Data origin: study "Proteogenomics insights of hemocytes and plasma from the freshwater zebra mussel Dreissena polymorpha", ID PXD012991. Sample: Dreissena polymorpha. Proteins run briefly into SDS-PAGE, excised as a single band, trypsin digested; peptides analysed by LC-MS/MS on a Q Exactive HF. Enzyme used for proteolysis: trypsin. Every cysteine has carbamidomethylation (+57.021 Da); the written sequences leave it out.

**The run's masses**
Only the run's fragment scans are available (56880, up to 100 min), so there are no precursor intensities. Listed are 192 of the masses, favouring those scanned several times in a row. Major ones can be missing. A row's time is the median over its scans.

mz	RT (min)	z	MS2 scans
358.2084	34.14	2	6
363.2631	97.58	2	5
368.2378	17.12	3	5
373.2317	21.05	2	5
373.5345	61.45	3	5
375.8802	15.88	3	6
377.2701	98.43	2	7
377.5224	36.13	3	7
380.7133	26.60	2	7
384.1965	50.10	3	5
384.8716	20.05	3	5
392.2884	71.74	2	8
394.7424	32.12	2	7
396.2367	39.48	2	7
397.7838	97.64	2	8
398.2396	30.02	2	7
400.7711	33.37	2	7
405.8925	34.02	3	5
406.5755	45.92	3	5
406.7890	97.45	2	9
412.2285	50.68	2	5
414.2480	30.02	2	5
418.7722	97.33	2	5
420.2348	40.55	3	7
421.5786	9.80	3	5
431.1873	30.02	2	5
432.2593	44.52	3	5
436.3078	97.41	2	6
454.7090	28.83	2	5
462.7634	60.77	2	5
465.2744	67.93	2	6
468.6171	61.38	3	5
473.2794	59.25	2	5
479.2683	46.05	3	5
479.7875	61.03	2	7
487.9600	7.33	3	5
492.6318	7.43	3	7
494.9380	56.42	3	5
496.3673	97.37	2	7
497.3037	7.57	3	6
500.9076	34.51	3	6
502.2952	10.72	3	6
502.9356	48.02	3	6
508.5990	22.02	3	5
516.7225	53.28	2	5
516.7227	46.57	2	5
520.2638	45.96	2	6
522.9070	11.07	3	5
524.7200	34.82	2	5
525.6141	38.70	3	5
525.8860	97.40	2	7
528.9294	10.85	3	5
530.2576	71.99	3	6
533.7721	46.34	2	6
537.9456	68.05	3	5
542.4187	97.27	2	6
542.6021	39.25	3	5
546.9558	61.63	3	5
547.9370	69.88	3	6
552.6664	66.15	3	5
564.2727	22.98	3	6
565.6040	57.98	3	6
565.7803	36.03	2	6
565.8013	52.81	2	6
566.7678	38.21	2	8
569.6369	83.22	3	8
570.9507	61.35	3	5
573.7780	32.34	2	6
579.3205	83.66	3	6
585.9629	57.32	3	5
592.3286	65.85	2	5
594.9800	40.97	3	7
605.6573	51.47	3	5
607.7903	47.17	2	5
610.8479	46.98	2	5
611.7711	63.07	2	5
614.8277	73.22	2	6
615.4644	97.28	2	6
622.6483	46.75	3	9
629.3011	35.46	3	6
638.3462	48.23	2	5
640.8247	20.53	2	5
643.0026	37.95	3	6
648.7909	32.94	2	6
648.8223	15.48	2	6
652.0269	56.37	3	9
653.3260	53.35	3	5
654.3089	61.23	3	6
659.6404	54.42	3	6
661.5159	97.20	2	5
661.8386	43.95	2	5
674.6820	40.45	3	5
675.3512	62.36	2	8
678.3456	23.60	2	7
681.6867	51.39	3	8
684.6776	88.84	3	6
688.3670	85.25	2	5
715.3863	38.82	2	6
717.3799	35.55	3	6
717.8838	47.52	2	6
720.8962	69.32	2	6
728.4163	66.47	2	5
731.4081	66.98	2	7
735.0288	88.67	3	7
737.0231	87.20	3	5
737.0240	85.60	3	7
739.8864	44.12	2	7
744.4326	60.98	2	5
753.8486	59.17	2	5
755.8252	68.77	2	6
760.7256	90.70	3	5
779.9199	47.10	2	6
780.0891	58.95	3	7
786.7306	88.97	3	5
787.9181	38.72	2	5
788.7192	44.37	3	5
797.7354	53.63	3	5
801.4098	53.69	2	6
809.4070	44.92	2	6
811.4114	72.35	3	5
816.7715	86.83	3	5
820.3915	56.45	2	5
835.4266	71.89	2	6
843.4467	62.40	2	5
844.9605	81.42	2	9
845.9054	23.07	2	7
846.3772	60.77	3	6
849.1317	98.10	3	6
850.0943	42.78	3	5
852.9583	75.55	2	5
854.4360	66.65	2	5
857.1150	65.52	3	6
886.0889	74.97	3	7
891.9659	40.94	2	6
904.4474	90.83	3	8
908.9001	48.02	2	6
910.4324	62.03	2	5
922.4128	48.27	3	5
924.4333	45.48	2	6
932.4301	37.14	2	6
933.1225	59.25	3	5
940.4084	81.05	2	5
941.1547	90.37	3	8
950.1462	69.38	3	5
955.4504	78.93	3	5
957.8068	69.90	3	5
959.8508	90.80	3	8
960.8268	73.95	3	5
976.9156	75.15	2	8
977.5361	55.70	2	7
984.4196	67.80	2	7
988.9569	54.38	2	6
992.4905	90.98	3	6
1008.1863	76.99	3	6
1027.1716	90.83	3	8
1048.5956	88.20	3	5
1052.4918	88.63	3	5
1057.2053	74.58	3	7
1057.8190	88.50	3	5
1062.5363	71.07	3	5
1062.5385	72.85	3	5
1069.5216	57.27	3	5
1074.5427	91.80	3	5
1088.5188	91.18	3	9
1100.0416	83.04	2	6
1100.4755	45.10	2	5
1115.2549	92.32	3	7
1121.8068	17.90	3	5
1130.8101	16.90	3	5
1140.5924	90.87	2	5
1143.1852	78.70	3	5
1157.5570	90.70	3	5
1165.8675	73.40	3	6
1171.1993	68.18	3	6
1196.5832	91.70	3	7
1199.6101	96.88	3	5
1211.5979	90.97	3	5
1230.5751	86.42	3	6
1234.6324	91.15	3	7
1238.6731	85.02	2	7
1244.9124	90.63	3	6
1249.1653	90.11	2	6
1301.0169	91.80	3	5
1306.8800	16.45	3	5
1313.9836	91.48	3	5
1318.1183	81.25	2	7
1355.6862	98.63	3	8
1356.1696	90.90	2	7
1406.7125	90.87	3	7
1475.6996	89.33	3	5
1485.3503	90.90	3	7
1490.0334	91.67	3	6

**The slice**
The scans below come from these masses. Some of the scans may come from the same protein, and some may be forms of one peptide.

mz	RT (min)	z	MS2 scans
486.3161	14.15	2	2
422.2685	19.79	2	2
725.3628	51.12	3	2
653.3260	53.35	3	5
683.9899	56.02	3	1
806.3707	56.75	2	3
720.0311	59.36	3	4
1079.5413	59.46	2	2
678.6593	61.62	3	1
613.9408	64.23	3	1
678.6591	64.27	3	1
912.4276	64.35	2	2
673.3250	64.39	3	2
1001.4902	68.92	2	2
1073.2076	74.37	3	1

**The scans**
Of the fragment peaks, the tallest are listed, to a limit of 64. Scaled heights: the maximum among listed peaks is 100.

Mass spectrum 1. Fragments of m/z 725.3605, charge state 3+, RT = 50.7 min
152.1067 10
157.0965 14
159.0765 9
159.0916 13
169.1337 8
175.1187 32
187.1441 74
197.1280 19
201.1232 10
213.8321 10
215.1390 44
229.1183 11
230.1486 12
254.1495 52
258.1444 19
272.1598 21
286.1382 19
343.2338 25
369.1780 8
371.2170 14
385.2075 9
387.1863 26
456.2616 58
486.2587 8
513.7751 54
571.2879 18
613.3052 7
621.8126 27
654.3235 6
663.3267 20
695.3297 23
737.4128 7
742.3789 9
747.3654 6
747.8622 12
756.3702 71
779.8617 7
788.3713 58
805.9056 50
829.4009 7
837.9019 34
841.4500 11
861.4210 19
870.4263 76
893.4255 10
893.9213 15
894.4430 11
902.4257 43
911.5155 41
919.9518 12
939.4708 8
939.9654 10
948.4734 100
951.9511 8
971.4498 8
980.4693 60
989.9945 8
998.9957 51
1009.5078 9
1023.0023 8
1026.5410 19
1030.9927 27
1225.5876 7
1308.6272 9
Hits:
1) ITGVEVWM[Oxidation]TDDSSHLVGRR (very high)
Source protein: Jacalin-type lectin domain-containing protein (DPMN_032081, A0A9D4M163)
Explained peaks: int(GV) at 157.10; int(TG) at 159.08; imm W at 159.09; y1 at 175.12; a2 at 187.14; b2-H2O at 197.13; int(VE-CO) at 201.12; b2 at 215.14; int(VE) at 229.12; b3-H2O at 254.15; int(TGV) at 258.14; b3 at 272.16; int(GVE) at 286.14; y3-NH3 at 371.22; int(GVEV) at 385.21; int(TGVE) at 387.19; y8^2 at 456.26; y9^2 at 513.78; y10^2 at 571.29; y11-NH3^2 at 613.31; y11^2 at 621.81; y12-CH4SO^2 at 663.33; y12^2 at 695.33; y13-CH4SO^2 at 756.37; y13-NH3^2 at 779.86; y13^2 at 788.37; y14-CH4SO^2 at 805.91; y14^2 at 837.90; y15-CH4SO^2 at 870.43; y15-H2O^2 at 893.43; b16^2 at 893.92; y15^2 at 902.43; y8 at 911.52; y17-CH4SO^2 at 948.47; y16^2 at 951.95; y17^2 at 980.47; y18-CH4SO^2 at 999.00; y9-NH3 at 1009.51; y9 at 1026.54; y18^2 at 1030.99; y11-NH3 at 1225.59

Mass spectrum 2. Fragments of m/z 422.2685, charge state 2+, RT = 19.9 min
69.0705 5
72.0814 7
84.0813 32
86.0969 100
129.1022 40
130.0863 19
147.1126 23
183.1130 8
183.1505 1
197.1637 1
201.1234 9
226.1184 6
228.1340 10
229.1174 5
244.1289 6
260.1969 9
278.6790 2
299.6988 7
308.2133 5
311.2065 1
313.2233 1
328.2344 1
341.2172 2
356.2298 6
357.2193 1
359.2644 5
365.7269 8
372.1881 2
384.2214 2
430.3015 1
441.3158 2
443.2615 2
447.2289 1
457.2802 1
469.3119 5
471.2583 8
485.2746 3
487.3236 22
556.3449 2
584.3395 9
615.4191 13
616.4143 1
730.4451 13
Hits:
1) IDKGAVLK (very high)
Source protein: Jacalin-type lectin domain-containing protein (DPMN_032081, A0A9D4M163)
Explained peaks: imm V at 72.08; imm K-NH3 at 84.08; imm L/I at 86.10; y1-H2O at 129.10; y1-NH3 at 130.09; y1 at 147.11; a2 at 201.12; int(GAV) at 228.13; b2 at 229.12; int(DK) at 244.13; y2 at 260.20; y6-NH3^2 at 299.70; y6^2 at 308.21; int(GAVL) at 341.22; int(KGAV) at 356.23; y3 at 359.26; y7^2 at 365.73; int(DKGA) at 372.19; y4 at 430.30; a5 at 457.28; b5 at 485.27; y5 at 487.32; a6 at 556.34; b6 at 584.34; y6 at 615.42; y7 at 730.45

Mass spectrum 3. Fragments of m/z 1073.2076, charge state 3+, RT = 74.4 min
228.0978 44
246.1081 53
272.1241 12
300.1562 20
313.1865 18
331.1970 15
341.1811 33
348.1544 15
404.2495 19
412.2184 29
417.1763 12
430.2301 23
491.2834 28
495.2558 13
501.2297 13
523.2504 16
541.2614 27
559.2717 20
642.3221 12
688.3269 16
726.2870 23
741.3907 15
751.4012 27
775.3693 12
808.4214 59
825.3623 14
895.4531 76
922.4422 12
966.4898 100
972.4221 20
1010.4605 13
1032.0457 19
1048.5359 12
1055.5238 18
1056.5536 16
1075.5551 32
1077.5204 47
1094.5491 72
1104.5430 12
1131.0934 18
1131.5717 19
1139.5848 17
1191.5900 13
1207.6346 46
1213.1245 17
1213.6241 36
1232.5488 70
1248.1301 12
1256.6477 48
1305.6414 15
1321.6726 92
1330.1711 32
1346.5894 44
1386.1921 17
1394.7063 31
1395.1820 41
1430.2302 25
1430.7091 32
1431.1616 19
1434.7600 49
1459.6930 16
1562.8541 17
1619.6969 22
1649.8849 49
Hits:
1) TGSLAEFSFQSGENISKLNIQASGPYSSVAK (very high)
Source protein: Jacalin-type lectin domain-containing protein (DPMN_032081, A0A9D4M163)
Explained peaks: b3-H2O at 228.10; b3 at 246.11; int(IQA) at 313.19; b4-H2O at 341.18; int(AEF) at 348.15; y4 at 404.25; b5-H2O at 412.22; b5 at 430.23; y5 at 491.28; b6-H2O at 541.26; b6 at 559.27; b7-H2O at 688.33; y7 at 751.40; b8-H2O at 775.37; y8 at 808.42; y9 at 895.45; b9-H2O at 922.44; y10 at 966.49; y20^2 at 1032.05; y21^2 at 1075.56; y11-NH3 at 1077.52; y11 at 1094.55; y22^2 at 1139.58; y12 at 1207.63; y23^2 at 1213.12; y23^2 iso1 at 1213.62; y24-NH3^2 at 1248.13; y24^2 at 1256.65; y13 at 1321.67; y25^2 at 1330.17; y26-NH3^2 at 1386.19; y26^2 at 1394.71; y14 at 1434.76; y15 at 1562.85; y16 at 1649.88

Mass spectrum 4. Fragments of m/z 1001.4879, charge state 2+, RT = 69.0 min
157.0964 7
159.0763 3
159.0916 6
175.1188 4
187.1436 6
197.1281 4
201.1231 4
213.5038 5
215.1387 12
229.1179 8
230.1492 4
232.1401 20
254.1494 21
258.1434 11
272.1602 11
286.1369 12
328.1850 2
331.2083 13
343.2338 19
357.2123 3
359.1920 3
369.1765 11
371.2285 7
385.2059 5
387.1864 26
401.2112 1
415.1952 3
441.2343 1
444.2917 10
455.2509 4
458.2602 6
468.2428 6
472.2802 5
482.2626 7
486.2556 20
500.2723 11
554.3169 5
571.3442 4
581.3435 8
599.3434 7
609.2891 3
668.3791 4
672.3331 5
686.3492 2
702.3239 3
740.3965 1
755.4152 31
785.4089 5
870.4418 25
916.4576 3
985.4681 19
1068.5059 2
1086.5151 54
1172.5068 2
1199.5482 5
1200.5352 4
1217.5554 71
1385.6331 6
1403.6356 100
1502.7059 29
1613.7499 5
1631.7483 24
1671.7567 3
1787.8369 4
Relative to scan 1, this peptide measures about 172.10 Da lighter. Shared peaks include that scan's b2, b3 and y1. Moved by the same mass, divided by the ion's charge: scan 1's y13^2 to 702.32 (y12^2 here).
Hits:
1) ITGVEVWMTDDSSHLVGR (very high)
Source protein: Jacalin-type lectin domain-containing protein (DPMN_032081, A0A9D4M163)
Explained peaks: int(GV) at 157.10; int(TG) at 159.08; imm W at 159.09; y1 at 175.12; a2 at 187.14; b2-H2O at 197.13; int(VE-CO) at 201.12; b2 at 215.14; int(VE) at 229.12; y2 at 232.14; b3-H2O at 254.15; int(TGV) at 258.14; b3 at 272.16; int(GVE) at 286.14; int(VEV) at 328.19; y3 at 331.21; a4 at 343.23; b4 at 371.23; int(GVEV) at 385.21; int(TGVE) at 387.19; int(EVW) at 415.20; y4 at 444.29; b5-H2O at 482.26; b5 at 500.27; a6 at 571.34; b6 at 599.34; y6 at 668.38; y12^2 at 702.32; y7 at 755.42; y8 at 870.44; b8 at 916.46; y9 at 985.47; y10-H2O at 1068.51; y10 at 1086.52; y11-H2O at 1199.55; y11-NH3 at 1200.54; y11 at 1217.56; y12-H2O at 1385.63; y12 at 1403.64; y13 at 1502.71; y14-H2O at 1613.75; y14 at 1631.75; b15 at 1671.76; y16 at 1787.84

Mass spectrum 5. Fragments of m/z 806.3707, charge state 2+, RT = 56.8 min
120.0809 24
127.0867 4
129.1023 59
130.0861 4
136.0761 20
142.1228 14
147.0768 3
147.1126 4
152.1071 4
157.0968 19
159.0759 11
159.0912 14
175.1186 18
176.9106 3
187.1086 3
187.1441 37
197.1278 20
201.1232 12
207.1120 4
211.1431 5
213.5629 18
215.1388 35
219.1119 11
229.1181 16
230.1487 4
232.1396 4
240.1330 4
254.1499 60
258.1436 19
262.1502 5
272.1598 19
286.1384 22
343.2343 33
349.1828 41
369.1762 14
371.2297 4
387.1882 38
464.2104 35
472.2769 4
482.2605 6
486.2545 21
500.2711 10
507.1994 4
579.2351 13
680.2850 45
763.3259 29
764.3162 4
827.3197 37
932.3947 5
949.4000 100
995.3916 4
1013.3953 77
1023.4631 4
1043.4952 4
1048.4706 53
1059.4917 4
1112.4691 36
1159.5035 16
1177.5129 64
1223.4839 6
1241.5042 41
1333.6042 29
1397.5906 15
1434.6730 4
Hits:
1) ITGVEVWM[Oxidation]TDDSSR (very high)
Source protein: a variant or close relative of Jacalin-type lectin domain-containing protein (DPMN_032081, A0A9D4M163)
Explained peaks: int(GV-CO) at 129.10; int(GV) at 157.10; int(TG) at 159.08; imm W at 159.09; y1 at 175.12; a2 at 187.14; b2-H2O at 197.13; int(VE-CO) at 201.12; b2 at 215.14; int(VE) at 229.12; int(TGV-H2O) at 240.13; b3-H2O at 254.15; int(TGV) at 258.14; y2 at 262.15; b3 at 272.16; int(GVE) at 286.14; a4 at 343.23; y3 at 349.18; b4 at 371.23; int(TGVE) at 387.19; y4 at 464.21; a5 at 472.28; b5-H2O at 482.26; b5 at 500.27; y8^2 at 507.20; y5 at 579.24; y6 at 680.29; y7-CH4SO at 763.33; y7 at 827.32; y8-CH4SO at 949.40; y8-H2O at 995.39; y8 at 1013.40; y9-CH4SO at 1048.47; y9 at 1112.47; y10-CH4SO at 1177.51; y10-H2O at 1223.48; y10 at 1241.50; y12-CH4SO at 1333.60; y12 at 1397.59

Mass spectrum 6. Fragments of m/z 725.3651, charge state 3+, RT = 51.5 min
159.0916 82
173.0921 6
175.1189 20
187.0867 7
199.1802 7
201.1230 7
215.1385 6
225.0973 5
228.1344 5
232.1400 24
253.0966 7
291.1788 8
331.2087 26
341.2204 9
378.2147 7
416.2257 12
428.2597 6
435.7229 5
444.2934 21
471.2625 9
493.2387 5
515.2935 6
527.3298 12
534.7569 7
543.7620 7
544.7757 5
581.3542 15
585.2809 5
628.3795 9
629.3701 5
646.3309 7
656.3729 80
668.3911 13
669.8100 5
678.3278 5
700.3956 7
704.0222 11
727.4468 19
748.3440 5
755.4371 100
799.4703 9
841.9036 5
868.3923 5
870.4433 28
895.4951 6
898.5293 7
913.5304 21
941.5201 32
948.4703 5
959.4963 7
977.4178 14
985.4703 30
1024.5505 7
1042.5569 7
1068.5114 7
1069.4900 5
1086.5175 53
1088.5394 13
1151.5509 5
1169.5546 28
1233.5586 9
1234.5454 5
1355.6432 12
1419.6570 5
Compared with scan 4, this peptide measures about 172.11 Da heavier. The peaks in common include that scan's y1, y2, y3, y4, y8, y9 and y10.
Hits:
1) RITGVEVWM[Oxidation]TDDSSHLVGR (very high)
Source protein: Jacalin-type lectin domain-containing protein (DPMN_032081, A0A9D4M163)
Explained peaks: imm W at 159.09; y1 at 175.12; int(IT) at 215.14; int(SH) at 225.10; y2 at 232.14; y5^2 at 291.18; y3 at 331.21; y7^2 at 378.21; b4 at 428.26; y8^2 at 435.72; y4 at 444.29; b8^2 at 471.26; y9^2 at 493.24; b5 at 527.33; y10-H2O^2 at 534.76; y10^2 at 543.76; b9^2 at 544.78; y5 at 581.35; a6 at 628.38; b6 at 656.37; parent-CH4SO^3 at 704.02; a7 at 727.45; b7 at 755.44; y8 at 870.44; a8 at 913.53; b8 at 941.52; y9 at 985.47; b9-CH4SO at 1024.55; y10-H2O at 1068.51; y10-NH3 at 1069.49; y10 at 1086.52; y11-CH4SO at 1169.55; y11 at 1233.56; b12 at 1419.66

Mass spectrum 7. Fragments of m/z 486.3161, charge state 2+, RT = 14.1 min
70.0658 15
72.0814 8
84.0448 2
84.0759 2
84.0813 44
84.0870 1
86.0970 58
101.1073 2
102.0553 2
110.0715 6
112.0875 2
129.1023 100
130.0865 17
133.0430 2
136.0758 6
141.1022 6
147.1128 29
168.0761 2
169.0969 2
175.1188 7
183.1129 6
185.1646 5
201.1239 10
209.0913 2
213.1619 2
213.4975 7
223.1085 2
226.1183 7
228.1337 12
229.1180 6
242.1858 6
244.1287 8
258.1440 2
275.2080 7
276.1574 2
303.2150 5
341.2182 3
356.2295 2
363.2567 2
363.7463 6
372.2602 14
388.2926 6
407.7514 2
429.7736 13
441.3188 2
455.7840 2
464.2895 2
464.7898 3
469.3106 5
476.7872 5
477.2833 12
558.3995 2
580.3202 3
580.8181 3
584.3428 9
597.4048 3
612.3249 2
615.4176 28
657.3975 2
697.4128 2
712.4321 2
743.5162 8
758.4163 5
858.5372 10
Relative to scan 2, the neutral mass is about 128.10 Da heavier. Shared peaks include that scan's b2, b6 and y1. Moved by the same mass, divided by the ion's charge: that scan's y2 to 388.29 (y3 here), y4 to 558.40 (y5 here), y5 to 615.42 (y6 here), y6 to 743.52 (y7 here), y6^2 to 372.26 (y7^2 here).
Hits:
1) IDKGAVLKK (very high)
Source protein: Jacalin-type lectin domain-containing protein (DPMN_032081, A0A9D4M163)
Explained peaks: imm V at 72.08; imm K-NH3 at 84.08; imm L/I at 86.10; imm K at 101.11; y1-H2O at 129.10; y1-NH3 at 130.09; y1 at 147.11; int(VL-CO) at 185.16; a2 at 201.12; int(VL) at 213.16; int(GAV) at 228.13; b2 at 229.12; int(LK) at 242.19; int(DK) at 244.13; y2 at 275.21; int(GAVL) at 341.22; int(KGAV) at 356.23; y7-NH3^2 at 363.75; y7^2 at 372.26; y3 at 388.29; y8^2 at 429.77; y5 at 558.40; b6 at 584.34; y6 at 615.42; y7 at 743.52; y8 at 858.54

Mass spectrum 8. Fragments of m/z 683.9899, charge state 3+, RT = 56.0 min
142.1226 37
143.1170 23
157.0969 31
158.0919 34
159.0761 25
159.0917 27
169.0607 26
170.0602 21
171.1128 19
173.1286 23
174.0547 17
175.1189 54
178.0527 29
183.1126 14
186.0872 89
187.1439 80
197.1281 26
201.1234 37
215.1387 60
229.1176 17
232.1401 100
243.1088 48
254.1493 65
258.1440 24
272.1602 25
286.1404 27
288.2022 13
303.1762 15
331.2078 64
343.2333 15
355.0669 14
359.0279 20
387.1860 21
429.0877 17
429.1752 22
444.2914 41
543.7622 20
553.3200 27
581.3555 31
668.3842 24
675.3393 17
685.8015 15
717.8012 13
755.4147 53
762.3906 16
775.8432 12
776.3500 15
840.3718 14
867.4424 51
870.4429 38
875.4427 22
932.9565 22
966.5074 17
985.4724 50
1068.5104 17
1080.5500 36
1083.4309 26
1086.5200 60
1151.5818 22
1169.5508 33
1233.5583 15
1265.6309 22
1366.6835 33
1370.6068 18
Against scan 4, this peptide measures about 47.99 Da heavier. Shared peaks include scan 4's y2, y3, y4, y6, y7, y8, y9 and y10.
Hits:
1) ITGVEVW[Dioxidation]M[Oxidation]TDDSSHLVGR (high)
Source protein: Jacalin-type lectin domain-containing protein (DPMN_032081, A0A9D4M163)
Explained peaks: int(GV) at 157.10; y1-NH3 at 158.09; int(TG) at 159.08; imm W at 159.09; y1 at 175.12; a2 at 187.14; b2-H2O at 197.13; int(VE-CO) at 201.12; b2 at 215.14; int(VE) at 229.12; y2 at 232.14; b3-H2O at 254.15; int(TGV) at 258.14; b3 at 272.16; int(GVE) at 286.14; y3 at 331.21; int(TGVE) at 387.19; y4 at 444.29; y10^2 at 543.76; y5 at 581.36; y6 at 668.38; y12-NH3^2 at 717.80; y7 at 755.41; y13^2 at 775.84; y13^2 iso1 at 776.35; y14^2 at 840.37; y8 at 870.44; y9 at 985.47; y10-H2O at 1068.51; y10 at 1086.52; y11-CH4SO at 1169.55; y11 at 1233.56

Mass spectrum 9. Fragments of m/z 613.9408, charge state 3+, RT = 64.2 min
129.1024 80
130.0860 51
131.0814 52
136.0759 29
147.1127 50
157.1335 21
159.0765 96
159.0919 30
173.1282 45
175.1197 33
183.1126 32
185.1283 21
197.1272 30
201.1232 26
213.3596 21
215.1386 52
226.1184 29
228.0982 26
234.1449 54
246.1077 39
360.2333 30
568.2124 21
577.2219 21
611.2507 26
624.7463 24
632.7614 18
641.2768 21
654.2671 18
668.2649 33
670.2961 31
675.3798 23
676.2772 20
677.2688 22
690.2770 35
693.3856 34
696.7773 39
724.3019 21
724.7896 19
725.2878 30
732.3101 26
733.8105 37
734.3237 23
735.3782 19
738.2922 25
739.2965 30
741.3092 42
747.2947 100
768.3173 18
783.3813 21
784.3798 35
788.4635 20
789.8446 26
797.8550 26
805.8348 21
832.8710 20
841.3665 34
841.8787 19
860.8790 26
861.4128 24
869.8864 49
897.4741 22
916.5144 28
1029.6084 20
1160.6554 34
Hits:
1) TGSLAEFSFQSGENISK plus a calcium ion in place of two protons (+37.947 Da), site not determined (low)
Source protein: Jacalin-type lectin domain-containing protein (DPMN_032081, A0A9D4M163), if the peptide is right
Explained peaks: y1-H2O at 129.10; y1-NH3 at 130.09; a2 at 131.08; y1 at 147.11; b2 at 159.08; b3-H2O at 228.10; y2 at 234.14; b3 at 246.11; y11-NH3^2 at 632.76; y11^2 at 641.28; y6-NH3 at 668.26; y13-H2O^2 at 732.31; y13^2 at 741.31; y14^2 at 797.86; y15-NH3^2 at 832.87; y15^2 at 841.37; y16-H2O^2 at 860.88; y16^2 at 869.89

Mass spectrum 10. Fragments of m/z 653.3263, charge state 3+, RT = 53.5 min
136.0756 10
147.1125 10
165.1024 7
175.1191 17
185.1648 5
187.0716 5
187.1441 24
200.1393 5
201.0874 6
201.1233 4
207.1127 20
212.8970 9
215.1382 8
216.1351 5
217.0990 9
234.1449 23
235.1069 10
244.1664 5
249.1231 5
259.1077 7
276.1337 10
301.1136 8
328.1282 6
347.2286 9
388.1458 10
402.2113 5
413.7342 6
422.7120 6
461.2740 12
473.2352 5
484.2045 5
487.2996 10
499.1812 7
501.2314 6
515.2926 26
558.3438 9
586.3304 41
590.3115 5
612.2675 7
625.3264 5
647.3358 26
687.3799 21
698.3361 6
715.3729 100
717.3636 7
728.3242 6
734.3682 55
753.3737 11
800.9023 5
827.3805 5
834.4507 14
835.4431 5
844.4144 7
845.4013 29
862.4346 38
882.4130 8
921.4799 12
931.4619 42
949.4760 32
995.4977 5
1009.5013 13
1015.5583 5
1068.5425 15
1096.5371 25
Hits:
1) RTGSLAEFSFQSGENISK (very high)
Source protein: Jacalin-type lectin domain-containing protein (DPMN_032081, A0A9D4M163)
Explained peaks: y1 at 147.11; int(GE) at 187.07; int(AE) at 201.09; int(SL) at 201.12; int(FS-CO) at 207.11; y2-H2O at 216.14; int(FS-H2O) at 217.10; y2 at 234.14; int(FS) at 235.11; int(FQ) at 276.13; int(GEN) at 301.11; y3 at 347.23; int(SGEN) at 388.15; b4 at 402.21; y4 at 461.27; a5 at 487.30; b5 at 515.29; b6 at 586.33; y5 at 590.31; y6 at 647.34; a7 at 687.38; b7 at 715.37; y7 at 734.37; a8 at 834.45; b8 at 862.43; a9 at 921.48; b9-H2O at 931.46; b9 at 949.48; y9 at 1009.50; a10 at 1068.54; b10 at 1096.54

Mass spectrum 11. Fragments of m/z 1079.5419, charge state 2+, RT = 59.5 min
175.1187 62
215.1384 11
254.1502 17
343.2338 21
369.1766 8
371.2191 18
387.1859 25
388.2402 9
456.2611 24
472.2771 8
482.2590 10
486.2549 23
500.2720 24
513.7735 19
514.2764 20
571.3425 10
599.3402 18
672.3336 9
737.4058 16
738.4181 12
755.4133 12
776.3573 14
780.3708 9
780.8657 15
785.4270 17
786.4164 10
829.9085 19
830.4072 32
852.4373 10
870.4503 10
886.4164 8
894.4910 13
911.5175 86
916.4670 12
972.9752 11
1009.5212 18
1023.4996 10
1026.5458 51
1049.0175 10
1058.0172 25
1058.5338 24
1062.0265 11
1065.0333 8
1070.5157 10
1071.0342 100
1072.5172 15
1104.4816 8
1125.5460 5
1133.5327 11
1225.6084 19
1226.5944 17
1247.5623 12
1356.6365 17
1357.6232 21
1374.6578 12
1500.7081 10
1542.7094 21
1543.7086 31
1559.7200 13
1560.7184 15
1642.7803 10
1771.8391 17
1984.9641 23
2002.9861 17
Compared with scan 1, the neutral mass is about 15.99 Da lighter. The peaks in common include scan 1's b2, y1, y8, y9 and y9^2. Moved by the same mass, divided by the ion's charge: that scan's y13^2 to 780.37, y14^2 to 829.91.
Hits:
1) ITGVEVWMTDDSSHLVGRR (very high)
Source protein: Jacalin-type lectin domain-containing protein (DPMN_032081, A0A9D4M163)
Explained peaks: y1 at 175.12; b2 at 215.14; b3-H2O at 254.15; y3-NH3 at 371.22; int(TGVE) at 387.19; y3 at 388.24; a5 at 472.28; b5-H2O at 482.26; b5 at 500.27; y9^2 at 513.77; y9^2 iso1 at 514.28; a6 at 571.34; b6 at 599.34; y13^2 at 780.37; y13^2 iso1 at 780.87; b7 at 785.43; y14^2 at 829.91; y14^2 iso1 at 830.41; y8-NH3 at 894.49; y8 at 911.52; b8 at 916.47; y9-NH3 at 1009.52; y9 at 1026.55; parent-NH3^2 at 1071.03; y11-NH3 at 1225.61; b11 at 1247.56; y12-NH3 at 1356.64; y13-NH3 at 1542.71; y13-NH3 iso1 at 1543.71; y13 at 1559.72; y13 iso1 at 1560.72

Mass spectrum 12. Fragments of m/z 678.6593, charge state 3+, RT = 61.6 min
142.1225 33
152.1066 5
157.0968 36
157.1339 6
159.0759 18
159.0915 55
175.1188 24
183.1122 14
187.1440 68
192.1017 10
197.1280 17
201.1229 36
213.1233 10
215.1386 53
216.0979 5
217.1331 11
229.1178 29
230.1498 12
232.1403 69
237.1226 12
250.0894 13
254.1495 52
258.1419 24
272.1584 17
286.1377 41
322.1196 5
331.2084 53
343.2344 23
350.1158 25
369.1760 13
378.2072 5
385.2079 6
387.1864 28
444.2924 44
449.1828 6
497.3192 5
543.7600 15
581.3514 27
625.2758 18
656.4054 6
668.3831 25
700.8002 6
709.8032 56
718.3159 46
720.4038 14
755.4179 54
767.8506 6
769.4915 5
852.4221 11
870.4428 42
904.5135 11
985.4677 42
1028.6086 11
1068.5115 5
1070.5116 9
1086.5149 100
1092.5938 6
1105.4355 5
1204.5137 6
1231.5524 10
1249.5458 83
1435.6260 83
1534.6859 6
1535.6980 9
Against scan 8, this peptide measures about 15.99 Da lighter. Shared peaks include that scan's y4, y5, y6, y7, y8, y9, y10 and y10^2. Shifted by that mass, divided by the ion's charge: scan 8's y13^2 to 767.85.
Hits:
1) ITGVEVWM[Dioxidation]TDDSSHLVGR (high)
Source protein: Jacalin-type lectin domain-containing protein (DPMN_032081, A0A9D4M163)
Explained peaks: int(GV) at 157.10; int(TG) at 159.08; imm W at 159.09; y1 at 175.12; a2 at 187.14; b2-H2O at 197.13; int(VE-CO) at 201.12; b2 at 215.14; int(VE) at 229.12; y2 at 232.14; b3-H2O at 254.15; int(TGV) at 258.14; b3 at 272.16; int(GVE) at 286.14; int(WM[Dioxidation]-CO) at 322.12; y3 at 331.21; int(WM[Dioxidation]) at 350.12; y7^2 at 378.21; int(GVEV) at 385.21; int(TGVE) at 387.19; y4 at 444.29; int(VWM[Dioxidation]) at 449.18; y10^2 at 543.76; y5 at 581.35; y11^2 at 625.28; y6 at 668.38; y12-NH3^2 at 709.80; y12^2 at 718.32; y7 at 755.42; y13^2 at 767.85; y8 at 870.44; y9 at 985.47; y10-H2O at 1068.51; y10 at 1086.51; y11 at 1249.55; y12 at 1435.63; y13 at 1534.69; y13 iso1 at 1535.70

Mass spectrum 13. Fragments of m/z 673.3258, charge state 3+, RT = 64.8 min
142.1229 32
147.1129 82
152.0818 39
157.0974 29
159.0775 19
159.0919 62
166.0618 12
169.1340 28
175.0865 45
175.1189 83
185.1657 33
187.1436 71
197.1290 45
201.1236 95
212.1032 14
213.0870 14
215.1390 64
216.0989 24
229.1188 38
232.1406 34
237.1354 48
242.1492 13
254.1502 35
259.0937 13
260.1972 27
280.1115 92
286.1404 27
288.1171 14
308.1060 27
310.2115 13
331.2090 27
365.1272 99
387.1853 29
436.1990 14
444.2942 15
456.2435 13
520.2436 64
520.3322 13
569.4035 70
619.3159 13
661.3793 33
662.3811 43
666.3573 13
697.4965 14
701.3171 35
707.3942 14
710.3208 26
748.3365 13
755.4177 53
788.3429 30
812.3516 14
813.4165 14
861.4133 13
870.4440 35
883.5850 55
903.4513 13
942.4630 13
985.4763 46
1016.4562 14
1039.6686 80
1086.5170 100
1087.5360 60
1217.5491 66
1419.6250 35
Against scan 4, the neutral mass is about 15.99 Da heavier. Recurring here: scan 4's y1, y2, y3, y4, y7, y8, y9 and y10. Moved by the same mass, divided by the ion's charge: scan 4's y12 to 1419.63, y12^2 to 710.32.
Hits:
1) ITGVEVWM[Oxidation]TDDSSHLVGR (high)
Source protein: Jacalin-type lectin domain-containing protein (DPMN_032081, A0A9D4M163)
Explained peaks: imm W at 159.09; y1 at 175.12; a2 at 187.14; b2-H2O at 197.13; b2 at 215.14; y2 at 232.14; b3-H2O at 254.15; int(GVE) at 286.14; y3 at 331.21; int(TGVE) at 387.19; y4 at 444.29; y12-H2O^2 at 701.32; y12^2 at 710.32; y7 at 755.42; y8 at 870.44; y9 at 985.48; y10 at 1086.52; y12 at 1419.63
Likely interfering peptide: CFGVWKPVLLK (2+, m/z 673.89): y1 at 147.11; y2 at 260.20; b2 at 308.11; b3 at 365.13; y5 at 569.40; y6 at 697.50; y9 at 1039.67

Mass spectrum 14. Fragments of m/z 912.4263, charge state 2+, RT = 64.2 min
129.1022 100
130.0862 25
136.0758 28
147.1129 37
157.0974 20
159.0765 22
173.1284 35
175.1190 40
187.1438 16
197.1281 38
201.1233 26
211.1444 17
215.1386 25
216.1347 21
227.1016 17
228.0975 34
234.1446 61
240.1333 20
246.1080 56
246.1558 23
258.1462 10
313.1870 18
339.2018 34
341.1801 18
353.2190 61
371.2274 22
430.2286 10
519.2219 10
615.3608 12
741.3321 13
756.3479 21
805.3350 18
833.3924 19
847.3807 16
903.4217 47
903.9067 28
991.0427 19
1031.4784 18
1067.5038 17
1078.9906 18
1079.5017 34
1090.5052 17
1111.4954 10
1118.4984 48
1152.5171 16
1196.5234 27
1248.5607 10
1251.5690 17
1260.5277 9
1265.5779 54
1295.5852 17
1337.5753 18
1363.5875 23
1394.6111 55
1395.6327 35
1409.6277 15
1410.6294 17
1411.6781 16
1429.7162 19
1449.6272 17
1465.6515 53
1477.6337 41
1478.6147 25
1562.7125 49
Hits:
1) TGSLAEFSFQSGENISK and a sodium ion in place of a proton (+21.982 Da), position not fixed by the fragments (high)
Source protein: Jacalin-type lectin domain-containing protein (DPMN_032081, A0A9D4M163)
Explained peaks: y1-H2O at 129.10; y1-NH3 at 130.09; y1 at 147.11; b2 at 159.08; int(SL-CO) at 173.13; int(SL) at 201.12; y2-H2O at 216.13; b3-H2O at 228.10; y2 at 234.14; int(GSL-H2O) at 240.13; b3 at 246.11; int(GSL) at 258.15; b4-H2O at 341.18; b5 at 430.23; y7 at 756.35; y15^2 at 833.39; parent-H2O^2 at 903.42; parent-NH3^2 at 903.91; y9 at 1031.48; y10 at 1118.50; y11-NH3 at 1248.56; y11 at 1265.58; b13 at 1363.59; y12 at 1394.61; a14 at 1449.63; y13 at 1465.65; b14 at 1477.63

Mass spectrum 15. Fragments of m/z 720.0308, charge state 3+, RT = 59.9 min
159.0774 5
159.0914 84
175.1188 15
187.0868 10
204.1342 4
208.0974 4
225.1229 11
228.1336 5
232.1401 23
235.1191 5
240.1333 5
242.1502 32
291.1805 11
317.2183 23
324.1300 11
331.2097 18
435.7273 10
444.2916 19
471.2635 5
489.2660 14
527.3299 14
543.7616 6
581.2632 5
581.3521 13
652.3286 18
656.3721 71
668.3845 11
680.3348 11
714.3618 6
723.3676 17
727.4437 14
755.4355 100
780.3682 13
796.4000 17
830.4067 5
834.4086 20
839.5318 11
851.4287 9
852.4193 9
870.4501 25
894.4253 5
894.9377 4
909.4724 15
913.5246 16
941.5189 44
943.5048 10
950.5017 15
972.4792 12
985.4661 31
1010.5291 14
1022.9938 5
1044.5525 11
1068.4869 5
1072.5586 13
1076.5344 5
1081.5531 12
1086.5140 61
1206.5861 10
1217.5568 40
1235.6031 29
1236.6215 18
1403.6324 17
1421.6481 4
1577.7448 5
Compared with scan 6, the neutral mass is about 16.00 Da lighter. Recurring here: scan 6's y4, y5, y5^2, y8, y8^2, y9, y10 and y10^2. Shifted by that mass: scan 6's y11 to 1217.56.
Hits:
1) RITGVEVWMTDDSSHLVGR (very high)
Source protein: Jacalin-type lectin domain-containing protein (DPMN_032081, A0A9D4M163)
Explained peaks: int(TG) at 159.08; imm W at 159.09; y1 at 175.12; y2 at 232.14; y5^2 at 291.18; y3 at 331.21; y8^2 at 435.73; y4 at 444.29; b8^2 at 471.26; b5 at 527.33; y10^2 at 543.76; y5 at 581.35; b6 at 656.37; y6 at 668.38; parent-NH3^3 at 714.36; a7 at 727.44; b7 at 755.44; b14-H2O^2 at 780.37; y8 at 870.45; y16^2 at 894.43; a8 at 913.52; b8 at 941.52; y9 at 985.47; b9 at 1072.56; y10 at 1086.51; y11 at 1217.56; y12 at 1403.63; b14 at 1577.74

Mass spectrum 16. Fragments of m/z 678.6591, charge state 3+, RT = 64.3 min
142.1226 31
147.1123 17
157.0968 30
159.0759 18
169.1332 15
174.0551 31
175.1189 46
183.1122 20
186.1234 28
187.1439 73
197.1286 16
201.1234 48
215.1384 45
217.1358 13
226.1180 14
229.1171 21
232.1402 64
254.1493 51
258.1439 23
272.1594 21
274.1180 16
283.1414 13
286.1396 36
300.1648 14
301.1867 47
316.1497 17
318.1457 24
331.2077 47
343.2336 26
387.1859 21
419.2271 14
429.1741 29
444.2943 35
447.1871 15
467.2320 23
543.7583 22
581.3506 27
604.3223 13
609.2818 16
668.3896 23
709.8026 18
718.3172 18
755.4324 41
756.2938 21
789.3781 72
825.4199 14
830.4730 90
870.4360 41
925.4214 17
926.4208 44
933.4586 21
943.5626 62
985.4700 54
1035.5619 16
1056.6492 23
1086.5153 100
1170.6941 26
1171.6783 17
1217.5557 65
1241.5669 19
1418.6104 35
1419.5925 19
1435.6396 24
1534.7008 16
The same precursor as scan 12, but 3 min later. A modification may sit on another residue here, which would move the fragments between the two sites. The peaks in common include scan 12's y6, y8, y9, y10, y10^2, y12, y12^2 and y13.
Hits:
1) ITGVEVW[Dioxidation]MTDDSSHLVGR (high)
Source protein: Jacalin-type lectin domain-containing protein (DPMN_032081, A0A9D4M163)
Explained peaks: int(GV) at 157.10; int(TG) at 159.08; y1 at 175.12; a2 at 187.14; b2-H2O at 197.13; int(VE-CO) at 201.12; b2 at 215.14; int(VE) at 229.12; y2 at 232.14; b3-H2O at 254.15; int(TGV) at 258.14; b3 at 272.16; int(GVE) at 286.14; int(VW[Dioxidation]) at 318.15; y3 at 331.21; int(TGVE) at 387.19; int(EVW[Dioxidation]-H2O) at 429.17; y4 at 444.29; int(EVW[Dioxidation]) at 447.19; y10^2 at 543.76; y5 at 581.35; y11^2 at 609.28; y6 at 668.39; y12-NH3^2 at 709.80; y12^2 at 718.32; y8 at 870.44; y9 at 985.47; y10 at 1086.52; y11 at 1217.56; y12-NH3 at 1418.61; y12 at 1435.64; y13 at 1534.70

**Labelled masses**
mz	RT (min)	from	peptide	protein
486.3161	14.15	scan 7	IDKGAVLKK	Jacalin-type lectin domain-containing protein (A0A9D4M163)
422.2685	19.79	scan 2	IDKGAVLK	Jacalin-type lectin domain-containing protein (A0A9D4M163)
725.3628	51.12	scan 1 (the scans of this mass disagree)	ITGVEVWM[Oxidation]TDDSSHLVGRR	Jacalin-type lectin domain-containing protein (A0A9D4M163)
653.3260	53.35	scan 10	RTGSLAEFSFQSGENISK	Jacalin-type lectin domain-containing protein (A0A9D4M163)
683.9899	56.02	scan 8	ITGVEVW[Dioxidation]M[Oxidation]TDDSSHLVGR	Jacalin-type lectin domain-containing protein (A0A9D4M163)
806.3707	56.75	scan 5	ITGVEVWM[Oxidation]TDDSSR	a variant or close relative of Jacalin-type lectin domain-containing protein (A0A9D4M163)
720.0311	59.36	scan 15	RITGVEVWMTDDSSHLVGR	Jacalin-type lectin domain-containing protein (A0A9D4M163)
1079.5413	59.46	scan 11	ITGVEVWMTDDSSHLVGRR	Jacalin-type lectin domain-containing protein (A0A9D4M163)
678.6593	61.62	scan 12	ITGVEVWM[Dioxidation]TDDSSHLVGR	Jacalin-type lectin domain-containing protein (A0A9D4M163)
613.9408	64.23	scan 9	TGSLAEFSFQSGENISK with a calcium ion in place of two protons (+37.947 Da); the site is not settled (only a guess)	Jacalin-type lectin domain-containing protein (A0A9D4M163), if the peptide is right
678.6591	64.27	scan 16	ITGVEVW[Dioxidation]MTDDSSHLVGR	Jacalin-type lectin domain-containing protein (A0A9D4M163)
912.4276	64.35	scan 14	TGSLAEFSFQSGENISK and a sodium ion in place of a proton (+21.982 Da), position not fixed by the fragments	Jacalin-type lectin domain-containing protein (A0A9D4M163)
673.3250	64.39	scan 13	ITGVEVWM[Oxidation]TDDSSHLVGR	Jacalin-type lectin domain-containing protein (A0A9D4M163)
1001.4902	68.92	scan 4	ITGVEVWMTDDSSHLVGR	Jacalin-type lectin domain-containing protein (A0A9D4M163)
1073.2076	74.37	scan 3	TGSLAEFSFQSGENISKLNIQASGPYSSVAK	Jacalin-type lectin domain-containing protein (A0A9D4M163)

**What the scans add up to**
- Scans 1, 2, 3, 4, 5, 6, 7, 8, 10, 11, 12, 13, 14, 15 and 16: 9 peptides of Jacalin-type lectin domain-containing protein (DPMN_032081, A0A9D4M163) or of its close relatives. Scan 9 may belong here too.